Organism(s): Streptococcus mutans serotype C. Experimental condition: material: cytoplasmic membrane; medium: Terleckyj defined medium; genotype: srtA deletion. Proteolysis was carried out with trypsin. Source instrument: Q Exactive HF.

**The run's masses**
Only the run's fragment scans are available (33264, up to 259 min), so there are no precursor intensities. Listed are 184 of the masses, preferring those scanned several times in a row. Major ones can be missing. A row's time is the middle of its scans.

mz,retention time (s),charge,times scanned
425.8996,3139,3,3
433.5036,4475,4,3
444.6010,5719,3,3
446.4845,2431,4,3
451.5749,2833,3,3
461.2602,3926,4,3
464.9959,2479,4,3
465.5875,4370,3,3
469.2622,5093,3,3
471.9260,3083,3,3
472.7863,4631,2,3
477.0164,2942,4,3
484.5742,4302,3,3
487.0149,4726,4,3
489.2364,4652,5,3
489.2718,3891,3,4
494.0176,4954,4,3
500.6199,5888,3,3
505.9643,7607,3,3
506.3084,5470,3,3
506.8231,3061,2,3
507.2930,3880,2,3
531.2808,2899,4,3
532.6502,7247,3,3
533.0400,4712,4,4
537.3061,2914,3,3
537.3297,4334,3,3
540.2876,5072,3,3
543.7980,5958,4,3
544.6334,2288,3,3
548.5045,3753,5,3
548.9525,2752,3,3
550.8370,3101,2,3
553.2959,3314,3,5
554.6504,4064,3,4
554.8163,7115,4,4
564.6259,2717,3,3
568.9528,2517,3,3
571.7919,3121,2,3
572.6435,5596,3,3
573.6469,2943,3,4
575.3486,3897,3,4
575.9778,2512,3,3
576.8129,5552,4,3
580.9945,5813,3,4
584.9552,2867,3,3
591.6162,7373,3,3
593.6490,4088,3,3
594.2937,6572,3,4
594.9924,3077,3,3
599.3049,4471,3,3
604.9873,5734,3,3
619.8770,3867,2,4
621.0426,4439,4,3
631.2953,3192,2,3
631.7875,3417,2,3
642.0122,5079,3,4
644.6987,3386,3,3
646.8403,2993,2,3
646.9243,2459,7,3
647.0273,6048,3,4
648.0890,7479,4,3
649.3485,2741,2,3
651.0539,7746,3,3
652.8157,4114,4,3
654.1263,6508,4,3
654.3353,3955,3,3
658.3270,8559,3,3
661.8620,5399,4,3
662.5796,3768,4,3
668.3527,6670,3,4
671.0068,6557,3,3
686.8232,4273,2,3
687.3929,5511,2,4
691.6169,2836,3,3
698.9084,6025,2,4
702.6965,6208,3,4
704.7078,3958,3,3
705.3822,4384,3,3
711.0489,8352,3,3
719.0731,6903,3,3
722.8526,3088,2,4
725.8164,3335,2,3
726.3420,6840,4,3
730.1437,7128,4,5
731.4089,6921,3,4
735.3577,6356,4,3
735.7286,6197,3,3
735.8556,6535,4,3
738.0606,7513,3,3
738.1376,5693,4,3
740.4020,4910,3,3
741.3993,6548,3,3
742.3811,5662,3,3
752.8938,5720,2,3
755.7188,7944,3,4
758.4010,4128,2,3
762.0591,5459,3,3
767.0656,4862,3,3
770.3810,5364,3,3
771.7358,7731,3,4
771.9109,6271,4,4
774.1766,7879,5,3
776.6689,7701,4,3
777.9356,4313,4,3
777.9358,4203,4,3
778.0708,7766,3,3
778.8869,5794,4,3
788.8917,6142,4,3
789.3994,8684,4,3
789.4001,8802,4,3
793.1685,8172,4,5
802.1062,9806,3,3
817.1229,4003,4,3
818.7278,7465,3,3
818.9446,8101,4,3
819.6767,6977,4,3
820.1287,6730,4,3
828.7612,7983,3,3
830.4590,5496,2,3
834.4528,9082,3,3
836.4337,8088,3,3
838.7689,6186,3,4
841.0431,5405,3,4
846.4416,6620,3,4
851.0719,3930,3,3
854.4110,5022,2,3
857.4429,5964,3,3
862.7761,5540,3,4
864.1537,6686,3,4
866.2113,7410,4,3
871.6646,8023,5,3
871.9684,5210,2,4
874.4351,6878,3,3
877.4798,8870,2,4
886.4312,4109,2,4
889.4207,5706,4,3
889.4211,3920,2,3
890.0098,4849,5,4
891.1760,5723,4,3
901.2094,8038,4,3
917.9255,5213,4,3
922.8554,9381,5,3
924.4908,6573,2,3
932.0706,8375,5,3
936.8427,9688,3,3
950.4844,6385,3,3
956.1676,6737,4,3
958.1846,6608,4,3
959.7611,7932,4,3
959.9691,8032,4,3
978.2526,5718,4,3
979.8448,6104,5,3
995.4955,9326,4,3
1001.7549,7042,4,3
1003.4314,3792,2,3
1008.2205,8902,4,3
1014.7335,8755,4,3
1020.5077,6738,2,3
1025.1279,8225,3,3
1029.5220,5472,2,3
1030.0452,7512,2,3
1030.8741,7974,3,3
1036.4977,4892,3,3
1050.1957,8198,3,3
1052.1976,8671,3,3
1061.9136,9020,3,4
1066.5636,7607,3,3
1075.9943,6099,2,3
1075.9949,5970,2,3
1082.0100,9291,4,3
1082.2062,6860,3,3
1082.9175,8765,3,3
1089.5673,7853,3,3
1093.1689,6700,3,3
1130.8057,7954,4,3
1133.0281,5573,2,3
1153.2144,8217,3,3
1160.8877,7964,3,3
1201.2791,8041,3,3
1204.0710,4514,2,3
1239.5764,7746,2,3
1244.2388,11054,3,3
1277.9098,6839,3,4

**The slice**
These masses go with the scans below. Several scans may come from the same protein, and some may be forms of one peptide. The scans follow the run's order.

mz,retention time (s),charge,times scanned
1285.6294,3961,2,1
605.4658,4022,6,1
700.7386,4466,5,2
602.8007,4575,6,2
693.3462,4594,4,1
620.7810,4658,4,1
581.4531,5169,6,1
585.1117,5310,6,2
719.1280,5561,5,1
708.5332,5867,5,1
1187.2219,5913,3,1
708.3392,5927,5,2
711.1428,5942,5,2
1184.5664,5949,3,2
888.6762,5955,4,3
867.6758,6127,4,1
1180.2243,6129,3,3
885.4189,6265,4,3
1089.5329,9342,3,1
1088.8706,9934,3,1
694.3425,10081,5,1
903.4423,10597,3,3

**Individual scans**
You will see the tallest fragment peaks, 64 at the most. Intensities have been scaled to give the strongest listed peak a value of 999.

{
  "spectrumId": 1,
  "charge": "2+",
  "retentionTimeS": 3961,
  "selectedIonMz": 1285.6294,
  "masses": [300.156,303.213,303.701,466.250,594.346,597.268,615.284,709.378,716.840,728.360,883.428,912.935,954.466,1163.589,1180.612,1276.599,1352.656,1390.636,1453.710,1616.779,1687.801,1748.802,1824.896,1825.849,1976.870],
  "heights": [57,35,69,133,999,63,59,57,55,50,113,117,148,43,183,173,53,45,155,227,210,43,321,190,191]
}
Fragment matches: {"y2 +RK": 303.21, "y5 +GPH": 594.35, "y6 +D": 709.38, "y10": 1180.61, "y12 +GD": 1352.66, "y13 +T": 1453.71, "y14 +Y": 1616.78, "y15 +A": 1687.80, "y16 +H": 1824.90, "y16^2": 912.94, "b3 +EGL": 300.16, "b8": 883.43, "b9 +A": 954.47, "b13": 1390.64, "b16 +QMV": 1748.80, "b18 +LD": 1976.87, "y10-NH3": 1163.59, "b6-H2O": 615.28, "b7-H2O": 728.36, "prec-H2O^2": 1276.60}
Putative IDs:
1. EGLMTTIHAYTGDQMVLDGPHRK 99%
From: Glyceraldehyde-3-phosphate dehydrogenase (gapC, Q8DVV3)

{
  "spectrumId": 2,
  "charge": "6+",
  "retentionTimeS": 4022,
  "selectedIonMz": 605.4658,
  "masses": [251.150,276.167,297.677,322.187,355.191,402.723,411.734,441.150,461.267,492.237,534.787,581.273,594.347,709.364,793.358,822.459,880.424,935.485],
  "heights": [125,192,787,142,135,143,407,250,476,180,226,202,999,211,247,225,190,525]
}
Fragment matches: {"y5": 594.35, "y5^2": 297.68, "y6^2 +D": 355.19, "y7 +L": 822.46, "y7^2": 411.73, "y8^2 +V": 461.27, "y9^2 +M(ox)": 534.79, "b3 +ALH": 322.19, "b8-H2O": 880.42, "int(LH)": 251.15}
Putative IDs:
1. ALHDNFSIKEGLM(ox)TTIHAYTGDQM(ox)VLDGPHRK 60%
2. another sequence or form 40%
From: Glyceraldehyde-3-phosphate dehydrogenase (gapC, Q8DVV3), if the peptide is right

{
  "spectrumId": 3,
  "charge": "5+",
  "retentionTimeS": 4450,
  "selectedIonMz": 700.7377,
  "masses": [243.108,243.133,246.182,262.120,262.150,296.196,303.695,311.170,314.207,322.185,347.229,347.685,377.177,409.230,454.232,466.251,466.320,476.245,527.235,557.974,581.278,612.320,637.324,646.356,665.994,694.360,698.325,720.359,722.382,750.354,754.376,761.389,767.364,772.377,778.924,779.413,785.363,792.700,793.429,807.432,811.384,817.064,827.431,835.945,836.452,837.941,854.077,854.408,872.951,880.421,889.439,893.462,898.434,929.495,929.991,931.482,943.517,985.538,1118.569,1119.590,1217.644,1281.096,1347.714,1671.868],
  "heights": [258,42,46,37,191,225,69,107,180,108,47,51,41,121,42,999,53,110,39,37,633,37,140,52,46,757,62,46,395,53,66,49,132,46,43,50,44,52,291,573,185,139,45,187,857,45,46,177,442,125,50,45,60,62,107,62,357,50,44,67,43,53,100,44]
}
Fragment matches: {"y3 +PHR": 409.23, "y4 +G": 466.25, "y5 +D": 581.28, "y6 +L": 694.36, "y6^2": 347.69, "y7 +V": 793.43, "b3 +ALH": 322.19, "b6 +DNF": 698.33, "b7 +S": 785.36, "b8 +I": 898.43, "b18^3": 665.99, "b19^3 +Y": 720.36, "b22^3 +TGD": 811.38, "b23^3 +Q": 854.08, "b8-H2O": 880.42}
Putative IDs:
1. ALHDNFSIKEGLM(ox)TTIHAYTGDQM(ox)VLDGPHR 90%
From: Glyceraldehyde-3-phosphate dehydrogenase (gapC, Q8DVV3)

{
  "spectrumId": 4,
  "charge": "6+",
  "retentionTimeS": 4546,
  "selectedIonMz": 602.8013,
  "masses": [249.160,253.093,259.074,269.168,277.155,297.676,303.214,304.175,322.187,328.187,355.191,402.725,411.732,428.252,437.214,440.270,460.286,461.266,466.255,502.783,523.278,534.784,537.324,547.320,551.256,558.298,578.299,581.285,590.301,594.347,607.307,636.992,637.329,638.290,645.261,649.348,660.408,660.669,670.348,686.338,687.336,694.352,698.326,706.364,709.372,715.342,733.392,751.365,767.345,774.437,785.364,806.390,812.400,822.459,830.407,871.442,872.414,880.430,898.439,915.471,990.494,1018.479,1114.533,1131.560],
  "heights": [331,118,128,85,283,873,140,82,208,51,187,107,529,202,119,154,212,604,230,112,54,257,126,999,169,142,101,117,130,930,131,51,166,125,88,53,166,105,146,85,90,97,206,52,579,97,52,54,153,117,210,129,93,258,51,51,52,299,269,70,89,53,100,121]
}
Compared with scan 3, this peptide measures about 112.11 Da heavier. Recurring here: scan 3's b3, b6, b7 and b8.
Fragment matches: {"y2 +RK": 303.21, "y3 +H": 440.27, "y4 +P": 537.32, "y4^2": 269.17, "y5 +G": 594.35, "y5^2": 297.68, "y6 +D": 709.37, "y6^2": 355.19, "y7 +L": 822.46, "y7^2": 411.73, "y8^2 +V": 461.27, "y9^2 +M(ox)": 534.78, "b3 +ALH": 322.19, "b4 +D": 437.21, "b5 +N": 551.26, "b6 +F": 698.33, "b7 +S": 785.36, "b8 +I": 898.44, "b10^2 +KE": 578.30, "b17^3": 636.99, "b18^2 +A": 990.49, "b18^3": 660.67, "y7-H2O^2": 402.73, "y9-CH4SO^2": 502.78, "y10-NH3^2": 590.30, "b3-H2O": 304.18, "b7-H2O": 767.35, "b8-H2O": 880.43, "int(HD)": 253.09, "int(VLD)": 328.19, "int(IKEG)": 428.25}
Putative IDs:
1. ALHDNFSIKEGLMTTIHAYTGDQM(ox)VLDGPHRK 65%
2. ALHDNFSIKEGLM(ox)TTIHAYTGDQMVLDGPHRK 30%
Too few site-determining ions to place the modification firmly.
From: Glyceraldehyde-3-phosphate dehydrogenase (gapC, Q8DVV3)

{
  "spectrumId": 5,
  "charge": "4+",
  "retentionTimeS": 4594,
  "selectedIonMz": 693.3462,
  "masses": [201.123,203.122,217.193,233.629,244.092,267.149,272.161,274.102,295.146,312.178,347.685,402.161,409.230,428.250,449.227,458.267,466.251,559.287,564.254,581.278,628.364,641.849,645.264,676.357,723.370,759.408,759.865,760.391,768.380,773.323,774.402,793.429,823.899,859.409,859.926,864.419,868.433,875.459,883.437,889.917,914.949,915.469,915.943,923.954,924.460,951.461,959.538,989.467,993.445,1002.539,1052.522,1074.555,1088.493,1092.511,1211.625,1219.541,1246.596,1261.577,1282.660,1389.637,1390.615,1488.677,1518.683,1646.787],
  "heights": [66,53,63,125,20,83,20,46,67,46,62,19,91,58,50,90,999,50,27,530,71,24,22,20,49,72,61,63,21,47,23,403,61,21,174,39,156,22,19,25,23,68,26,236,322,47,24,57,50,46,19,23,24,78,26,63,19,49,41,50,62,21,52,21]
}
Compared with scan 3, this peptide measures about 729.30 Da lighter. The peaks in common include scan 3's y3, y4, y5, y6^2 and y7.
Fragment matches: {"y2 +HR": 312.18, "y3 +P": 409.23, "y4 +G": 466.25, "y4^2": 233.63, "y5 +D": 581.28, "y6^2 +L": 347.69, "y7 +V": 793.43, "y8 +M": 924.46, "y9 +Q": 1052.52, "y13": 1488.68, "b2 +SI": 201.12, "b4 +KE": 458.27, "b6 +GL": 628.36, "b7 +M": 759.41, "b11": 1211.63, "b12 +A": 1282.66, "b12^2": 641.85, "b13^2 +Y": 723.37, "b16^2 +TGD": 859.93, "b17^2 +Q": 923.95, "b18^2 +M": 989.47, "y2-NH3": 295.15, "y4-NH3": 449.23, "y5-NH3": 564.25, "y6-H2O": 676.36, "b17-H2O^2": 914.95, "int(DQ)": 244.09, "int(TGD)": 274.10, "int(TGDQ)": 402.16, "int(IKEG)": 428.25}
Putative IDs:
1. SIKEGLMTTIHAYTGDQMVLDGPHR 99%
From: Glyceraldehyde-3-phosphate dehydrogenase (gapC, Q8DVV3)

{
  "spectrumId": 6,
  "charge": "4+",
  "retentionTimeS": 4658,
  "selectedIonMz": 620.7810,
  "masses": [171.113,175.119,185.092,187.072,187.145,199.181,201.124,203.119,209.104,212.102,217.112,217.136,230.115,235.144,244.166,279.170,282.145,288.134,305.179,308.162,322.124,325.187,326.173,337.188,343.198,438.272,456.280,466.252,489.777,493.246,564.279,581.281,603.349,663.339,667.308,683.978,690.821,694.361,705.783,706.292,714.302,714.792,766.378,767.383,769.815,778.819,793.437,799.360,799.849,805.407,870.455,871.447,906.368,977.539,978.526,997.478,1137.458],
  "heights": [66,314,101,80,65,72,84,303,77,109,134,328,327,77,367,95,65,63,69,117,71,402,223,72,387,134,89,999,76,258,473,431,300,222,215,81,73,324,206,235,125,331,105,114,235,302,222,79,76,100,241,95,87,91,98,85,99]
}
Fragment matches: {"y1 +R": 175.12, "y4 +GPH": 466.25, "y5 +D": 581.28, "y6 +L": 694.36, "y7 +V": 793.44, "y18^3": 683.98, "b2 +EG": 187.07, "b13^2": 714.79, "b14^2 +Q": 778.82, "b3-H2O": 282.15, "b13-H2O^2": 705.78, "b14-H2O^2": 769.82}
Putative IDs:
1. EGLMTTIHAYTGDQMVLDGPHR and a calcium ion in place of two protons (+37.947 Da), position not fixed by the fragments 40%
2. another sequence or form 60%
From: Glyceraldehyde-3-phosphate dehydrogenase (gapC, Q8DVV3), if the peptide is right

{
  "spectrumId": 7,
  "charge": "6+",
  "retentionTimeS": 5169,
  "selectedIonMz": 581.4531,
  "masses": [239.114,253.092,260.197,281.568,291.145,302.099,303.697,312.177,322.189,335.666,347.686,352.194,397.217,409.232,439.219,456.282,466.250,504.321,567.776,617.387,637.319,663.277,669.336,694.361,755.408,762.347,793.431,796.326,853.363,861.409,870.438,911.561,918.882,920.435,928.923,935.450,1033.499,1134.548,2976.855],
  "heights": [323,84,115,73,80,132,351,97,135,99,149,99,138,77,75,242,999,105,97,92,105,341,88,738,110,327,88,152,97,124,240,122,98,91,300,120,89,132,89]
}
Fragment matches: {"y2 +HR": 312.18, "y3 +P": 409.23, "y4 +G": 466.25, "y5^2 +D": 291.15, "y6 +L": 694.36, "y6^2": 347.69, "y7 +V": 793.43, "y7^2": 397.22, "b3 +ALH": 322.19}
Putative IDs:
1. ALHDNFSIKEGLM(ox)TTIHAYTGDQMVLDGPHR 50%
2. ALHDNFSIKEGLMTTIHAYTGDQM(ox)VLDGPHR 10%
3. another sequence or form 40%
Too few site-determining ions to place the modification firmly.
From: Glyceraldehyde-3-phosphate dehydrogenase (gapC, Q8DVV3), if the peptide is right

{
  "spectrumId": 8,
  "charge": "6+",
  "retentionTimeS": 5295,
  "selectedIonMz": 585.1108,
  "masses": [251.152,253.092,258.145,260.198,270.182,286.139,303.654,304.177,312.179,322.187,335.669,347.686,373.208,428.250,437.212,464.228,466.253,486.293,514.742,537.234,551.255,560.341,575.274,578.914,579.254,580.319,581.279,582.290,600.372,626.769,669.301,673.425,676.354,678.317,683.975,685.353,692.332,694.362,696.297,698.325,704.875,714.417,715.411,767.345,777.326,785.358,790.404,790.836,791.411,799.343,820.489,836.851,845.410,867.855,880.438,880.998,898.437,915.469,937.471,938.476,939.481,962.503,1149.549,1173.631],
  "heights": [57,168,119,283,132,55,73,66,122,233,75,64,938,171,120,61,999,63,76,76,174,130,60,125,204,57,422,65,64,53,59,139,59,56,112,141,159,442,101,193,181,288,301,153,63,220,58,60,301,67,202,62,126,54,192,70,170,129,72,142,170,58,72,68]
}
Fragment matches: {"y2 +HR": 312.18, "y4 +GP": 466.25, "y5 +D": 581.28, "y6 +L": 694.36, "y6^2": 347.69, "y14^2": 799.34, "y15^3 +H": 578.91, "y18^3 +TTI": 683.98, "b3 +ALH": 322.19, "b4 +D": 437.21, "b5 +N": 551.26, "b6 +F": 698.33, "b7 +S": 785.36, "b8 +I": 898.44, "y6-H2O": 676.35, "y14-NH3^2": 790.84, "b3-H2O": 304.18, "b7-H2O": 767.35, "b8-H2O": 880.44, "int(LH)": 251.15, "int(HD)": 253.09, "int(KE)": 258.15, "int(LDG)": 286.14, "int(IKEG)": 428.25, "y15^3+i": 579.25}
Putative IDs:
1. ALHDNFSIKEGLMTTIHAYTGDQMVLDGPHR and a calcium ion in place of two protons (+37.947 Da), position not fixed by the fragments 40%
2. another sequence or form 60%
From: Glyceraldehyde-3-phosphate dehydrogenase (gapC, Q8DVV3), if the peptide is right

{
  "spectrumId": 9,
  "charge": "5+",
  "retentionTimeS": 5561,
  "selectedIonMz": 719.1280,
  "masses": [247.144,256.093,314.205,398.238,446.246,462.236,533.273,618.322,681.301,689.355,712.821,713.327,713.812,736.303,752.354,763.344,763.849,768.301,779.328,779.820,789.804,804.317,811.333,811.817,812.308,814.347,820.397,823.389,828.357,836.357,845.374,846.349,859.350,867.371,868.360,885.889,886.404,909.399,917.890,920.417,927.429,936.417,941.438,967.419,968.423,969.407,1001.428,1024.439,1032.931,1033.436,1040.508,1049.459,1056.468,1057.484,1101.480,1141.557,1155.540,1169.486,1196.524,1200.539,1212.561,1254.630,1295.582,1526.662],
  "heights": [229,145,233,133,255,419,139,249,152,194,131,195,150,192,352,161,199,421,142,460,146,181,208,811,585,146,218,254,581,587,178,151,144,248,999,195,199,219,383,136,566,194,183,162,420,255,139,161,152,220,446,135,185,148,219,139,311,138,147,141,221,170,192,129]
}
Fragment matches: no ion series assigned
Putative IDs: no confident match

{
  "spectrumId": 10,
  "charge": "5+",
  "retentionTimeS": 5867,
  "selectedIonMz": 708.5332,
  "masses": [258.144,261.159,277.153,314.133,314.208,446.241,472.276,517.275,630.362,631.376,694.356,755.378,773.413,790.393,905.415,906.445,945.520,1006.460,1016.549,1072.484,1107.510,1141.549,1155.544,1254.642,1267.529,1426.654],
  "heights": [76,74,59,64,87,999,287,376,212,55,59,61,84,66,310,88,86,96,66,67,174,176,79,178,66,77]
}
Fragment matches: {"y4": 446.24, "y5 +A": 517.28, "y6 +L": 630.36, "y7 +C(cam)": 790.39, "y8 +N(deam)": 905.42, "y9 +T": 1006.46, "y10 +T": 1107.51, "y11 +C(cam)": 1267.53, "b3 +TIV": 314.21, "b10": 1141.55, "b11 +L": 1254.64, "b14-H2O^2": 755.38, "int(ISG)": 258.14}
Putative IDs:
1. TIVFNTNHDVLDGTETVISGASC(cam)TTN(deam)C(cam)LAPMAK 90%
From: Glyceraldehyde-3-phosphate dehydrogenase (gapC, Q8DVV3)

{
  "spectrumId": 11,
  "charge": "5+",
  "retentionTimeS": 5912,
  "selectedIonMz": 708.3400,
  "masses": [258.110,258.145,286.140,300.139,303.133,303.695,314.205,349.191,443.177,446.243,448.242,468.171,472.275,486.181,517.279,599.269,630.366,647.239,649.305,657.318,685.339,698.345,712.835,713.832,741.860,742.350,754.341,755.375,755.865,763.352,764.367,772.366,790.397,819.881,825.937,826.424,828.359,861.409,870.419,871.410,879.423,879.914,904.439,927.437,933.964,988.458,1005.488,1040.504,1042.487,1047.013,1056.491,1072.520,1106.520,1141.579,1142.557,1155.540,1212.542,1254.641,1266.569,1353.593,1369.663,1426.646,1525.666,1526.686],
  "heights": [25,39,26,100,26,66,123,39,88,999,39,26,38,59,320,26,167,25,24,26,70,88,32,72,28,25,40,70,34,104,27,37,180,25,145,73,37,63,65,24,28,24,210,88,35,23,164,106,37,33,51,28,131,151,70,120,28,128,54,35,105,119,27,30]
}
Against scan 10, the neutral mass is about 0.97 Da lighter. Recurring here: scan 10's b3, b11, y4, y5 and y6. Moved by the same mass: scan 10's y8 to 904.44, y9 to 1005.49, y10 to 1106.52, y11 to 1266.57.
Fragment matches: {"y3 +MAK": 349.19, "y4 +P": 446.24, "y5 +A": 517.28, "y6 +L": 630.37, "y8 +NC(cam)": 904.44, "y9 +T": 1005.49, "y10 +T": 1106.52, "y11 +C(cam)": 1266.57, "y12 +S": 1353.59, "y20^2": 1056.49, "y28^3": 988.46, "b3 +TIV": 314.21, "b7": 790.40, "b9 +HD": 1042.49, "b10 +V": 1141.58, "b11 +L": 1254.64, "b12 +D": 1369.66, "b12^2": 685.34, "b14^2 +GT": 764.37, "b16^2 +ET": 879.42, "b14-H2O^2": 755.38, "b14-NH3^2": 755.87, "b15-H2O^2": 819.88, "b16-H2O^2": 870.42, "int(ISG)": 258.15, "int(LDG)": 286.14, "int(APM)": 300.14}
Putative IDs:
1. TIVFNTNHDVLDGTETVISGASC(cam)TTNC(cam)LAPMAK 99%
From: Glyceraldehyde-3-phosphate dehydrogenase (gapC, Q8DVV3)

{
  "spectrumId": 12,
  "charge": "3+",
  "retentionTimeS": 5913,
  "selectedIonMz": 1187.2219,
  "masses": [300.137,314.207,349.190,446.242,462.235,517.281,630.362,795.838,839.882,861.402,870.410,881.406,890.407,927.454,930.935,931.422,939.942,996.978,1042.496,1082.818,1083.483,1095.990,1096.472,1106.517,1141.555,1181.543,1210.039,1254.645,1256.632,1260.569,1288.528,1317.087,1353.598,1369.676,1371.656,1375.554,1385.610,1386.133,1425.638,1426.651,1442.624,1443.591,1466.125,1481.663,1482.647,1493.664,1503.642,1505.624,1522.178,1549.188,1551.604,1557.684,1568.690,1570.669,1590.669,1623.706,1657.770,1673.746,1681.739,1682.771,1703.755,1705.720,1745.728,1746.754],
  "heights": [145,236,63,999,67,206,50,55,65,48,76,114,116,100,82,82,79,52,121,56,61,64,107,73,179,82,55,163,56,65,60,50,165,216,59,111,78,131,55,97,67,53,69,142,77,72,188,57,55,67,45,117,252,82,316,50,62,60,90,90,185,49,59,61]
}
Compared with scan 11, this peptide measures about 21.98 Da heavier. Recurring here: scan 11's b11, b12, y3, y4, y5, y6, y10 and y12. Moved by the same mass, divided by the ion's charge: scan 11's b16^2 to 890.41.
Fragment matches: {"y3 +MAK": 349.19, "y4 +P": 446.24, "y5 +A": 517.28, "y6 +L": 630.36, "y10": 1106.52, "y12 +SC(cam)": 1353.60, "y14 +GA": 1481.66, "y15 +S": 1568.69, "y16 +I": 1681.74, "y21^2": 1095.99, "y23^2 +LD": 1210.04, "y25^2 +DV": 1317.09, "y27^2 +NH": 1442.62, "y30^2 +FNT": 1623.71, "y30^3": 1082.82, "b3 +TIV": 314.21, "b8": 927.45, "b9 +D": 1042.50, "b10 +V": 1141.56, "b11 +L": 1254.65, "b12 +D": 1369.68, "b15^2 +GTE(na)": 839.88, "b16^2 +T": 890.41, "b17^2 +V": 939.94, "b26^2": 1385.61, "b28^2 +C(cam)L": 1522.18, "b29^2 +A": 1557.68, "b16-H2O^2": 881.41, "b17-H2O^2": 930.94, "b17-NH3^2": 931.42, "b29-NH3^2": 1549.19, "prec-NH3^3": 1181.54, "int(APM)": 300.14, "int(VFNT)": 462.24}
Putative IDs:
1. TIVFNTNHDVLDGTETVISGASC(cam)TTNC(cam)LAPMAK plus a sodium ion in place of a proton (+21.982 Da), site not determined 90%
From: Glyceraldehyde-3-phosphate dehydrogenase (gapC, Q8DVV3)

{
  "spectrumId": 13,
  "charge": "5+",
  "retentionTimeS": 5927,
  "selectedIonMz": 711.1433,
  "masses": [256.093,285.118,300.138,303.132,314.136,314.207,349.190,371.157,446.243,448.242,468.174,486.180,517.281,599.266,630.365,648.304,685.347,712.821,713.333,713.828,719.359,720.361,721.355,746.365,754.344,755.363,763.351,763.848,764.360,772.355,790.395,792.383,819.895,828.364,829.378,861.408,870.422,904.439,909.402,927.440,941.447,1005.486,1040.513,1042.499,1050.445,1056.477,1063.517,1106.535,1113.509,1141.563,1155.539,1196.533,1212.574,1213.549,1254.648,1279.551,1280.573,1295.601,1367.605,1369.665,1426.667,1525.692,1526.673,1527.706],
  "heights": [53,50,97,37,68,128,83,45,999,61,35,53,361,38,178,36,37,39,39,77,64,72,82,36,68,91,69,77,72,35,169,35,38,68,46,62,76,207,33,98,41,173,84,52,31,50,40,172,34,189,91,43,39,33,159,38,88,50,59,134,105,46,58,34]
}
Against scan 11, the neutral mass is about 14.02 Da heavier. The peaks in common include that scan's b12^2, y3, y4, y5, y6, y8, y9 and y10. Moved by the same mass: that scan's y11 to 1280.57, y12 to 1367.61.
Fragment matches: {"y3 +MAK": 349.19, "y4 +P": 446.24, "y5 +A": 517.28, "y6 +L": 630.37, "y8 +NC(cam)": 904.44, "y9 +T": 1005.49, "y10 +T": 1106.54, "y11 +C(pam)": 1280.57, "y12 +S": 1367.61, "b3 +TIV": 314.21, "b9": 1042.50, "b10 +V": 1141.56, "b11 +L": 1254.65, "b12 +D": 1369.67, "b12^2": 685.35, "b14-H2O^2": 755.36, "b15-H2O^2": 819.90, "b16-H2O^2": 870.42, "int(APM)": 300.14, "int(SGAS)": 303.13}
Putative IDs:
1. TIVFNTNHDVLDGTETVISGASC(pam)TTNC(cam)LAPMAK 70%
2. another sequence or form 30%
From: Glyceraldehyde-3-phosphate dehydrogenase (gapC, Q8DVV3), if the peptide is right

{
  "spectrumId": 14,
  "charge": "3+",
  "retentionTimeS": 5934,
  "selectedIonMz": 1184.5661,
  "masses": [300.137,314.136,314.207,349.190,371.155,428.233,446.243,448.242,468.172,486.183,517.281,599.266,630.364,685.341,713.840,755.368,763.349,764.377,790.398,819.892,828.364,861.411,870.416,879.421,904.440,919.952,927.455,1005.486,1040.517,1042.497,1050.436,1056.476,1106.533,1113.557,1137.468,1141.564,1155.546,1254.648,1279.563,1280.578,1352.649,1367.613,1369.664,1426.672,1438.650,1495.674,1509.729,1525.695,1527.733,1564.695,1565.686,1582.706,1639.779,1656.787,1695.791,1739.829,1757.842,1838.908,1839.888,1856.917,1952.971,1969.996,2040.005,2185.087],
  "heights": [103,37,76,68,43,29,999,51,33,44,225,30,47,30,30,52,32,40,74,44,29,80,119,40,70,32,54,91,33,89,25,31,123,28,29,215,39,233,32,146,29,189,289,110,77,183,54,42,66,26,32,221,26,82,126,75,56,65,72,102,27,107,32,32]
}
Relative to scan 11, this peptide measures about 14.01 Da heavier. Shared peaks include that scan's b16^2, y3, y4, y5, y6, y8, y9 and y10. Moved by the same mass: that scan's y11 to 1280.58, y12 to 1367.61.
Fragment matches: {"y3 +MAK": 349.19, "y4 +P": 446.24, "y5 +A": 517.28, "y6 +L": 630.36, "y8 +NC(cam)": 904.44, "y9 +T": 1005.49, "y10 +T": 1106.53, "y11 +C(pam)": 1280.58, "y12 +S": 1367.61, "y13 +A": 1438.65, "y14 +G": 1495.67, "y15 +S": 1582.71, "y16 +I": 1695.79, "b3 +TIV": 314.21, "b9": 1042.50, "b10 +V": 1141.56, "b11 +L": 1254.65, "b12 +D": 1369.66, "b12^2": 685.34, "b14 +GT": 1527.73, "b14^2": 764.38, "b15 +E": 1656.79, "b16 +T": 1757.84, "b16^2": 879.42, "b17 +V": 1856.92, "b18 +I": 1970.00, "b21 +SGA": 2185.09, "y4-H2O": 428.23, "y15-H2O": 1564.70, "y15-NH3": 1565.69, "b12-NH3": 1352.65, "b14-H2O": 1509.73, "b14-H2O^2": 755.37, "b15-NH3": 1639.78, "b15-H2O^2": 819.89, "b16-H2O": 1739.83, "b16-H2O^2": 870.42, "b17-H2O": 1838.91, "b17-NH3": 1839.89, "b17-H2O^2": 919.95, "b18-NH3": 1952.97, "b19-NH3": 2040.01, "int(APM)": 300.14}
Putative IDs:
1. TIVFNTNHDVLDGTETVISGASC(pam)TTNC(cam)LAPMAK 90%
From: Glyceraldehyde-3-phosphate dehydrogenase (gapC, Q8DVV3)

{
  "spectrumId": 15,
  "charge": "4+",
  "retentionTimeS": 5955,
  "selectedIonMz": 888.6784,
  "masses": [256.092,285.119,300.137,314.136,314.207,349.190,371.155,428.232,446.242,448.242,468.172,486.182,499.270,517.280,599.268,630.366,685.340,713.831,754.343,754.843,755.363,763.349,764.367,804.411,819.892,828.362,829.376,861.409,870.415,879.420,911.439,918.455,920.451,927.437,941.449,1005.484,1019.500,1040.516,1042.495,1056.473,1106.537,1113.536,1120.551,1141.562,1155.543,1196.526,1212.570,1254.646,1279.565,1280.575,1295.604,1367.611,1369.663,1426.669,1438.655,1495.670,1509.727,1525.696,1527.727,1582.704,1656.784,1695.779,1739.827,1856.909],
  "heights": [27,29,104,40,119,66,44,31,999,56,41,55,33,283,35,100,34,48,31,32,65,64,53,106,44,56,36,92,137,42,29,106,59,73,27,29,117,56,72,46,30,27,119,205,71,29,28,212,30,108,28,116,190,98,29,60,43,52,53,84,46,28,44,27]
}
The same neutral mass as scan 14, at another charge and at about the same time. A modification may sit on another residue here, which would move the fragments between the two sites. The peaks in common include that scan's y5, y6, y11, y12, y13, y14, y15 and y16.
Fragment matches: {"y3 +MAK": 349.19, "y4 +P": 446.24, "y5 +A": 517.28, "y6 +L": 630.37, "y7 +C(pam)": 804.41, "y8 +N": 918.46, "y9 +T": 1019.50, "y10 +T": 1120.55, "y11 +C(cam)": 1280.58, "y12 +S": 1367.61, "y13 +A": 1438.66, "y14 +G": 1495.67, "y15 +S": 1582.70, "y16 +I": 1695.78, "b3 +TIV": 314.21, "b9": 1042.50, "b10 +V": 1141.56, "b11 +L": 1254.65, "b12 +D": 1369.66, "b12^2": 685.34, "b14 +GT": 1527.73, "b14^2": 764.37, "b15 +E": 1656.78, "b16^2 +T": 879.42, "b17 +V": 1856.91, "y4-H2O": 428.23, "b14-H2O": 1509.73, "b14-H2O^2": 755.36, "b15-H2O^2": 819.89, "b16-H2O": 1739.83, "b16-H2O^2": 870.42, "b17-NH3^2": 920.45, "int(APM)": 300.14}
Putative IDs:
1. TIVFNTNHDVLDGTETVISGASC(cam)TTNC(pam)LAPMAK 90%
From: Glyceraldehyde-3-phosphate dehydrogenase (gapC, Q8DVV3)

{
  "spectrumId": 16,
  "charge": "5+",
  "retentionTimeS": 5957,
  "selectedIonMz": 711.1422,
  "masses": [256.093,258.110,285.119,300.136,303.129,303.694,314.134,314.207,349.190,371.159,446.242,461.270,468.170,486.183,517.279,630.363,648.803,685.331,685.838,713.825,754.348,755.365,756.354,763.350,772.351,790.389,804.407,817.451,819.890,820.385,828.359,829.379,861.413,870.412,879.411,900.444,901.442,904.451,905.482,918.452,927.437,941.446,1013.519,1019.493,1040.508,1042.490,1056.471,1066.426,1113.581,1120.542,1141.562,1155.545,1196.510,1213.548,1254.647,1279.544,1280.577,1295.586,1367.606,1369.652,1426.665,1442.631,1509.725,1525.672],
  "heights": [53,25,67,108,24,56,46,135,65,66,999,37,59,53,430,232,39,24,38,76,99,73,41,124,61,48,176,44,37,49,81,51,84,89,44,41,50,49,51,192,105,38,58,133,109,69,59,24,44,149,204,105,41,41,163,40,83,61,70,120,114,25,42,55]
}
Same neutral mass as scan 14, in a different charge state and at about the same time. A modification may sit on another residue here, which would move the fragments between the two sites. Recurring here: scan 14's b12^2, b16^2, y3, y4, y5, y6, y11 and y12.
Fragment matches: {"y3 +MAK": 349.19, "y4 +P": 446.24, "y5 +A": 517.28, "y6 +L": 630.36, "y7 +C(pam)": 804.41, "y8 +N": 918.45, "y9 +T": 1019.49, "y10 +T": 1120.54, "y11 +C(cam)": 1280.58, "y12 +S": 1367.61, "b3 +TIV": 314.21, "b4 +F": 461.27, "b9": 1042.49, "b10 +V": 1141.56, "b11 +L": 1254.65, "b12^2 +D": 685.33, "b16^2": 879.41, "b14-H2O": 1509.73, "b14-H2O^2": 755.37, "b15-H2O^2": 819.89, "b15-NH3^2": 820.39, "b16-H2O^2": 870.41, "int(APM)": 300.14, "int(SGAS)": 303.13, "b12^2+i": 685.84}
Putative IDs:
1. TIVFNTNHDVLDGTETVISGASC(cam)TTNC(pam)LAPMAK 90%
From: Glyceraldehyde-3-phosphate dehydrogenase (gapC, Q8DVV3)

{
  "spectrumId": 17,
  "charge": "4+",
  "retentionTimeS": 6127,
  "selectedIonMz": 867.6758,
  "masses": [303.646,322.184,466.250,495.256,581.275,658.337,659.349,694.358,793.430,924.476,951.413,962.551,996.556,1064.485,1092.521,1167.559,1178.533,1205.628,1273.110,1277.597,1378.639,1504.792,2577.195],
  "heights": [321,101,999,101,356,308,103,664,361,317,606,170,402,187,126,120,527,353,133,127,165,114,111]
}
Against scan 3, the neutral mass is about 31.98 Da lighter. Recurring here: scan 3's b3, y4, y5, y6 and y7.
Fragment matches: {"y4": 466.25, "y5 +D": 581.28, "y6 +L": 694.36, "y7 +V": 793.43, "y8 +M": 924.48, "y10 +DQ": 1167.56, "b3 +ALH": 322.18, "b25-H2O^2": 1378.64}
Putative IDs:
1. ALHDNFSIKEGLMTTIHAYTGDQMVLDGPHR 60%
2. another sequence or form 40%
From: Glyceraldehyde-3-phosphate dehydrogenase (gapC, Q8DVV3), if the peptide is right

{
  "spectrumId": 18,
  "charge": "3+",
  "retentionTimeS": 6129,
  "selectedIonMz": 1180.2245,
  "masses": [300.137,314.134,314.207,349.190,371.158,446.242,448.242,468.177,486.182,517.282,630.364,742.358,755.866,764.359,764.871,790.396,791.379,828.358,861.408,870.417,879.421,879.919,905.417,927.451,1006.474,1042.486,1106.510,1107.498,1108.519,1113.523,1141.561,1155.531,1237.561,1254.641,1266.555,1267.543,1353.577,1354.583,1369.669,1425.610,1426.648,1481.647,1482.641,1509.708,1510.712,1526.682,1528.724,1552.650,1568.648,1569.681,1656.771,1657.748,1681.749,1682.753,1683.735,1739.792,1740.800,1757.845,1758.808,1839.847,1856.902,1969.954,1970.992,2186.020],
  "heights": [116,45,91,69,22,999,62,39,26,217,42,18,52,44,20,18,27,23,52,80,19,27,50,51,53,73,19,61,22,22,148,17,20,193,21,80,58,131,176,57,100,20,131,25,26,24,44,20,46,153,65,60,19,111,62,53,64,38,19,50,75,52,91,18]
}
Same neutral mass as scan 10, at another charge, but 4 min later. Recurring here: that scan's b11, y4, y5, y6, y8, y9, y10 and y11.
Fragment matches: {"y3 +MAK": 349.19, "y4 +P": 446.24, "y5 +A": 517.28, "y6 +L": 630.36, "y8 +N(deam)C(cam)": 905.42, "y9 +T": 1006.47, "y10 +T": 1107.50, "y11 +C(cam)": 1267.54, "y12 +S": 1354.58, "y13 +A": 1425.61, "y14 +G": 1482.64, "y15 +S": 1569.68, "y16 +I": 1682.75, "b3 +TIV": 314.21, "b7": 790.40, "b8 +H": 927.45, "b9 +D": 1042.49, "b10 +V": 1141.56, "b11 +L": 1254.64, "b12 +D": 1369.67, "b15 +GTE": 1656.77, "b16 +T": 1757.85, "b16^2": 879.42, "b17 +V": 1856.90, "b18 +I": 1969.95, "y15-NH3": 1552.65, "b14-H2O": 1509.71, "b14-NH3": 1510.71, "b14-NH3^2": 755.87, "b16-H2O": 1739.79, "b16-NH3": 1740.80, "b16-H2O^2": 870.42, "b17-NH3": 1839.85, "int(APM)": 300.14, "b16^2+i": 879.92}
Putative IDs:
1. TIVFNTNHDVLDGTETVISGASC(cam)TTN(deam)C(cam)LAPMAK 99%
From: Glyceraldehyde-3-phosphate dehydrogenase (gapC, Q8DVV3)

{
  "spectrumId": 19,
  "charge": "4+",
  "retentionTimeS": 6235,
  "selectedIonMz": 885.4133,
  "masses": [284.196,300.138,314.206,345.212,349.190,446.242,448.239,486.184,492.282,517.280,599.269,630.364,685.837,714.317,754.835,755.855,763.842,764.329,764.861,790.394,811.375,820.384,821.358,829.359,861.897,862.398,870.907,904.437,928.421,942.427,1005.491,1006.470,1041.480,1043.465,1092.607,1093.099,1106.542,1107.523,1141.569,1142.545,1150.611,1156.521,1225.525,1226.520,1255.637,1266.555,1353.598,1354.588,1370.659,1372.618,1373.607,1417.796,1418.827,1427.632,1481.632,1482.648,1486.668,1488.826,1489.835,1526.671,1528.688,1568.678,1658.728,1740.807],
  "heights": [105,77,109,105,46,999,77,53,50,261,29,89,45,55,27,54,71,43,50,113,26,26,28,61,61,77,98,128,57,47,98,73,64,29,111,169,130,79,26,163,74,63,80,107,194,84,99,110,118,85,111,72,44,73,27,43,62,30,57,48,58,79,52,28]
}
Same neutral mass as scan 10, in a different charge state, but 6 min later. A modification may sit on another residue here, which would move the fragments between the two sites. Shared peaks include scan 10's b3, y4, y5, y6 and y7.
Fragment matches: {"y3 +MAK": 349.19, "y4 +P": 446.24, "y5 +A": 517.28, "y6 +L": 630.36, "y7 +C(cam)": 790.39, "y8 +N": 904.44, "y9 +T": 1005.49, "y10 +T": 1106.54, "y11 +C(cam)": 1266.56, "y12 +S": 1353.60, "y14 +GA": 1481.63, "y15 +S": 1568.68, "y28^2": 1482.65, "b3 +TIV": 314.21, "b9": 1043.47, "b10 +V": 1142.55, "b11 +L": 1255.64, "b12 +D": 1370.66, "b12^2": 685.84, "b14^2 +GT": 764.86, "b14-H2O^2": 755.86, "b15-H2O^2": 820.38, "b16-H2O": 1740.81, "b16-H2O^2": 870.91, "int(APM)": 300.14}
Putative IDs:
1. TIVFNTN(deam)HDVLDGTETVISGASC(cam)TTNC(cam)LAPMAK 55%
2. TIVFN(deam)TNHDVLDGTETVISGASC(cam)TTNC(cam)LAPMAK 40%
Too few site-determining ions to place the modification firmly.
From: Glyceraldehyde-3-phosphate dehydrogenase (gapC, Q8DVV3)

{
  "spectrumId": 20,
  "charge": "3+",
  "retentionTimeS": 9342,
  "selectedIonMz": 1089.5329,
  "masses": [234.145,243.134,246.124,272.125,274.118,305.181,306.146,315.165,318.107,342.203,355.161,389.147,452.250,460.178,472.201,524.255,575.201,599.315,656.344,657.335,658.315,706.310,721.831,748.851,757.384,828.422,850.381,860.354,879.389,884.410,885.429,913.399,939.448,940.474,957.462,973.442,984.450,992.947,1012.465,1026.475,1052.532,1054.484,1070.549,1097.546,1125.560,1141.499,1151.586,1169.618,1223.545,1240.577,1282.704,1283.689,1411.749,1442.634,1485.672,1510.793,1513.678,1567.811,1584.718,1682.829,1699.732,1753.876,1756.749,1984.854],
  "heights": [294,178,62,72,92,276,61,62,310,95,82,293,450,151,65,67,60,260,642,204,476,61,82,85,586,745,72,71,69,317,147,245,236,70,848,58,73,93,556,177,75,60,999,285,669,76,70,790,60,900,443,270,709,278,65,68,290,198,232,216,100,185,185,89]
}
Fragment matches: {"y2 +SK": 234.15, "y3 +A": 305.18, "y4 +F": 452.25, "y5 +F": 599.32, "y6 +G": 656.34, "y7 +T": 757.38, "y8 +A": 828.42, "y9 +E": 957.46, "y10 +L": 1070.55, "y11 +V": 1169.62, "y12 +I": 1282.70, "y13 +E": 1411.75, "y14 +V": 1510.79, "y15 +G": 1567.81, "y17 +AD": 1753.88, "b6": 658.32, "b8 +PE": 884.41, "b9 +Q": 1012.47, "b10 +I": 1125.56, "b11 +D": 1240.58, "b12 +W(ox)": 1442.63, "b12^2": 721.83, "b13 +A": 1513.68, "b14 +A": 1584.72, "b15 +D": 1699.73, "b15^2": 850.38, "b16 +G": 1756.75, "b18 +VE": 1984.85, "b18^2": 992.95, "y9-H2O": 939.45, "y10-H2O": 1052.53, "b11-NH3": 1223.55, "b18-NH3^2": 984.45, "int(EI)": 243.13, "int(W(ox)A-CO)": 246.12, "int(DGV)": 272.13, "int(W(ox)A)": 274.12, "int(TGF)": 306.15, "int(DW(ox))": 318.11, "int(VEI)": 342.20, "int(PEQ)": 355.16, "int(DW(ox)A)": 389.15, "int(DW(ox)AA)": 460.18}
Putative IDs:
1. VSAERDPEQIDW(ox)AADGVEIVLEATGFFASK 90%
From: Glyceraldehyde-3-phosphate dehydrogenase (gapC, Q8DVV3)

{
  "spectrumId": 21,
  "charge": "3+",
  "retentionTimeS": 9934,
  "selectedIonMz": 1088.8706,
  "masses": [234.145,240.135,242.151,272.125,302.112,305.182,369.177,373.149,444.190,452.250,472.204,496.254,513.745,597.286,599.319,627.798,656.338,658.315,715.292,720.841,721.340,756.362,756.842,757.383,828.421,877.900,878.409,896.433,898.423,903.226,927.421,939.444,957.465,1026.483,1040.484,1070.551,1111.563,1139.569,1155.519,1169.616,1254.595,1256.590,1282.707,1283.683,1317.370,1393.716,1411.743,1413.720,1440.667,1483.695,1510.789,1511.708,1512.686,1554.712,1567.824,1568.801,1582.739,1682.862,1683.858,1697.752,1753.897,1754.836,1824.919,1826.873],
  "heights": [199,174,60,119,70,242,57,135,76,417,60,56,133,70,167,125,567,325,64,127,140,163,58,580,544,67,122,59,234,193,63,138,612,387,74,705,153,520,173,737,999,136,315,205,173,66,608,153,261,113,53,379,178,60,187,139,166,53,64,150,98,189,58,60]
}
Against scan 20, this peptide measures about 1.99 Da lighter. Shared peaks include that scan's y8, y9, y10, y11, y12, y13, y15 and y17. Moved by the same mass, divided by the ion's charge: that scan's b12 to 1440.67, b12^2 to 720.84, b13 to 1511.71, b14 to 1582.74, b15 to 1697.75.
Fragment matches: {"y2 +SK": 234.15, "y3 +A": 305.18, "y4 +F": 452.25, "y5 +F": 599.32, "y6 +G": 656.34, "y7 +T": 757.38, "y8 +A": 828.42, "y9 +E": 957.47, "y10 +L": 1070.55, "y11 +V": 1169.62, "y12 +I": 1282.71, "y13 +E": 1411.74, "y15 +GV": 1567.82, "y16 +D": 1682.86, "y17 +A": 1753.90, "y18 +A": 1824.92, "b6": 658.32, "b8 +PE(me)": 898.42, "b9 +Q": 1026.48, "b9^2": 513.75, "b10 +I": 1139.57, "b11 +D": 1254.60, "b11^2": 627.80, "b12 +W": 1440.67, "b12^2": 720.84, "b13 +A": 1511.71, "b13^2": 756.36, "b14 +A": 1582.74, "b15 +D": 1697.75, "b16^2 +G": 877.90, "y9-H2O": 939.44, "y13-H2O": 1393.72, "y21-NH3^2": 1111.56, "b3-H2O": 240.14, "b4-H2O": 369.18, "int(QI)": 242.15, "int(E(me)Q)": 272.13, "int(DW)": 302.11, "int(DWA)": 373.15, "int(DWAA)": 444.19, "int(PE(me)QID)": 597.29, "b12^2+i": 721.34, "b16^2+i": 878.41, "y16+i": 1683.86}
Putative IDs:
1. VSAERDPE(me)QIDWAADGVEIVLEATGFFASK 80%
2. another sequence or form 20%
From: Glyceraldehyde-3-phosphate dehydrogenase (gapC, Q8DVV3), if the peptide is right

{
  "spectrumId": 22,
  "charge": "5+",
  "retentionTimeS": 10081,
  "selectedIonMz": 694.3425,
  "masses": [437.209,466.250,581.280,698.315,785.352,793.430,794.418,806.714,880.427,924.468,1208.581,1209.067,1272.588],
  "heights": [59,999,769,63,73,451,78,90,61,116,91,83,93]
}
Compared with scan 3, this peptide measures about 31.98 Da lighter. Shared peaks include scan 3's b6, b7, y4, y5 and y7.
Fragment matches: {"y4": 466.25, "y5 +D": 581.28, "y7 +VL": 793.43, "y8 +M": 924.47, "b4": 437.21, "b6 +NF": 698.32, "b7 +S": 785.35, "b22^2": 1208.58, "b23^2 +Q": 1272.59, "b8-H2O": 880.43}
Putative IDs:
1. ALHDNFSIKEGLMTTIHAYTGDQMVLDGPHR 90%
From: Glyceraldehyde-3-phosphate dehydrogenase (gapC, Q8DVV3)

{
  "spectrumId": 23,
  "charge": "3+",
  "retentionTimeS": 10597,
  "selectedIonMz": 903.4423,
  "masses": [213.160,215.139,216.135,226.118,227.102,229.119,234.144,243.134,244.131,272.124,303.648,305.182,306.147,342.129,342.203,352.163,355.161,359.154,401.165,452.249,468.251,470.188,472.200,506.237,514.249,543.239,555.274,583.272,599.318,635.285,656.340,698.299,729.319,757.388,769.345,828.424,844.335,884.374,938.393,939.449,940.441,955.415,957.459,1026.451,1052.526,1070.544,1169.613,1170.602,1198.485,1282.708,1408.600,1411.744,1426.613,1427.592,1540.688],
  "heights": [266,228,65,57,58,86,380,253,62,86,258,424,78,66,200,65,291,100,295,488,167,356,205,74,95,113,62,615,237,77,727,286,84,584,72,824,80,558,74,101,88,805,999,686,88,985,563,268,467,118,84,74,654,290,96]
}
Relative to scan 20, the neutral mass is about 558.27 Da lighter. Recurring here: scan 20's y6, y7, y8, y9, y10, y11, y12 and y13. Moved by the same mass: that scan's b12 to 884.37 (b7 here), b13 to 955.42 (b8 here), b14 to 1026.45 (b9 here), b18 to 1426.61 (b13 here).
Fragment matches: {"y2 +SK": 234.14, "y3 +A": 305.18, "y4 +F": 452.25, "y5 +F": 599.32, "y6 +G": 656.34, "y7 +T": 757.39, "y8 +A": 828.42, "y9 +E": 957.46, "y10 +L": 1070.54, "y11 +V": 1169.61, "y12 +I": 1282.71, "y13 +E": 1411.74, "b3 +DPE": 342.13, "b4 +Q": 470.19, "b5 +I": 583.27, "b6 +D": 698.30, "b7 +W": 884.37, "b8 +A": 955.42, "b9 +A": 1026.45, "b13": 1426.61, "y2-H2O": 216.14, "y9-H2O": 939.45, "y9-NH3": 940.44, "b8-NH3": 938.39, "b13-H2O": 1408.60, "a5": 555.27, "int(IV)": 213.16, "int(EI-CO)": 215.14, "int(PE)": 227.10, "int(ID)": 229.12, "int(EI)": 243.13, "int(DGV)": 272.12, "int(TGF)": 306.15, "int(VEI)": 342.20, "int(GFF)": 352.16, "int(PEQ)": 355.16, "int(EATG)": 359.15, "int(DGVE)": 401.17}
Putative IDs:
1. DPEQIDWAADGVEIVLEATGFFASK 99%
From: Glyceraldehyde-3-phosphate dehydrogenase (gapC, Q8DVV3)

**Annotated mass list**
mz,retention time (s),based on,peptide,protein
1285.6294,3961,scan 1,EGLMTTIHAYTGDQMVLDGPHRK,gapC
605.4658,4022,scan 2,ALHDNFSIKEGLM(ox)TTIHAYTGDQM(ox)VLDGPHRK (uncertain),"gapC, if the peptide is right"
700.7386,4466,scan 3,ALHDNFSIKEGLM(ox)TTIHAYTGDQM(ox)VLDGPHR,gapC
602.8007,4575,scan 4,ALHDNFSIKEGLMTTIHAYTGDQM(ox)VLDGPHRK (site uncertain),gapC
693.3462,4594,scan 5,SIKEGLMTTIHAYTGDQMVLDGPHR,gapC
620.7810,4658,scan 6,EGLMTTIHAYTGDQMVLDGPHR with a calcium ion in place of two protons (+37.947 Da) (unlocalised) (only a guess),"gapC, if the peptide is right"
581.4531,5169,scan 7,ALHDNFSIKEGLM(ox)TTIHAYTGDQMVLDGPHR (only a guess),"gapC, if the peptide is right"
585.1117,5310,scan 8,"ALHDNFSIKEGLMTTIHAYTGDQMVLDGPHR plus a calcium ion in place of two protons (+37.947 Da), site not determined (only a guess)","gapC, if the peptide is right"
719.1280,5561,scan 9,not assigned,-
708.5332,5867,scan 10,TIVFNTNHDVLDGTETVISGASC(cam)TTN(deam)C(cam)LAPMAK,gapC
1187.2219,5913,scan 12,"TIVFNTNHDVLDGTETVISGASC(cam)TTNC(cam)LAPMAK, carrying a sodium ion in place of a proton (+21.982 Da) at an undetermined site",gapC
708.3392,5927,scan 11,TIVFNTNHDVLDGTETVISGASC(cam)TTNC(cam)LAPMAK,gapC
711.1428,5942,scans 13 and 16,TIVFNTNHDVLDGTETVISGASC(cam)TTNC(pam)LAPMAK,gapC
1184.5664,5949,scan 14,TIVFNTNHDVLDGTETVISGASC(pam)TTNC(cam)LAPMAK,gapC
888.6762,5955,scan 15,TIVFNTNHDVLDGTETVISGASC(cam)TTNC(pam)LAPMAK,gapC
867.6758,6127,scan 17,ALHDNFSIKEGLMTTIHAYTGDQMVLDGPHR (uncertain),"gapC, if the peptide is right"
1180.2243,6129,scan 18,TIVFNTNHDVLDGTETVISGASC(cam)TTN(deam)C(cam)LAPMAK,gapC
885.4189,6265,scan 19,TIVFNTN(deam)HDVLDGTETVISGASC(cam)TTNC(cam)LAPMAK (site uncertain),gapC
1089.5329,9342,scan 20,VSAERDPEQIDW(ox)AADGVEIVLEATGFFASK,gapC
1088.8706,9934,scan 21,VSAERDPE(me)QIDWAADGVEIVLEATGFFASK (uncertain),"gapC, if the peptide is right"
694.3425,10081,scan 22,ALHDNFSIKEGLMTTIHAYTGDQMVLDGPHR,gapC
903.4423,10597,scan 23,DPEQIDWAADGVEIVLEATGFFASK,gapC

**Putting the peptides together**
- Scans 1, 3, 4, 5, 10, 11, 12, 14, 15, 16, 18, 19, 20, 22 and 23: 7 peptides of Glyceraldehyde-3-phosphate dehydrogenase (gapC, Q8DVV3). These scans cover residues 74-103 and 131-195 of its 337 residues. Scans 2, 6, 7, 8, 13, 17 and 21 may belong here too.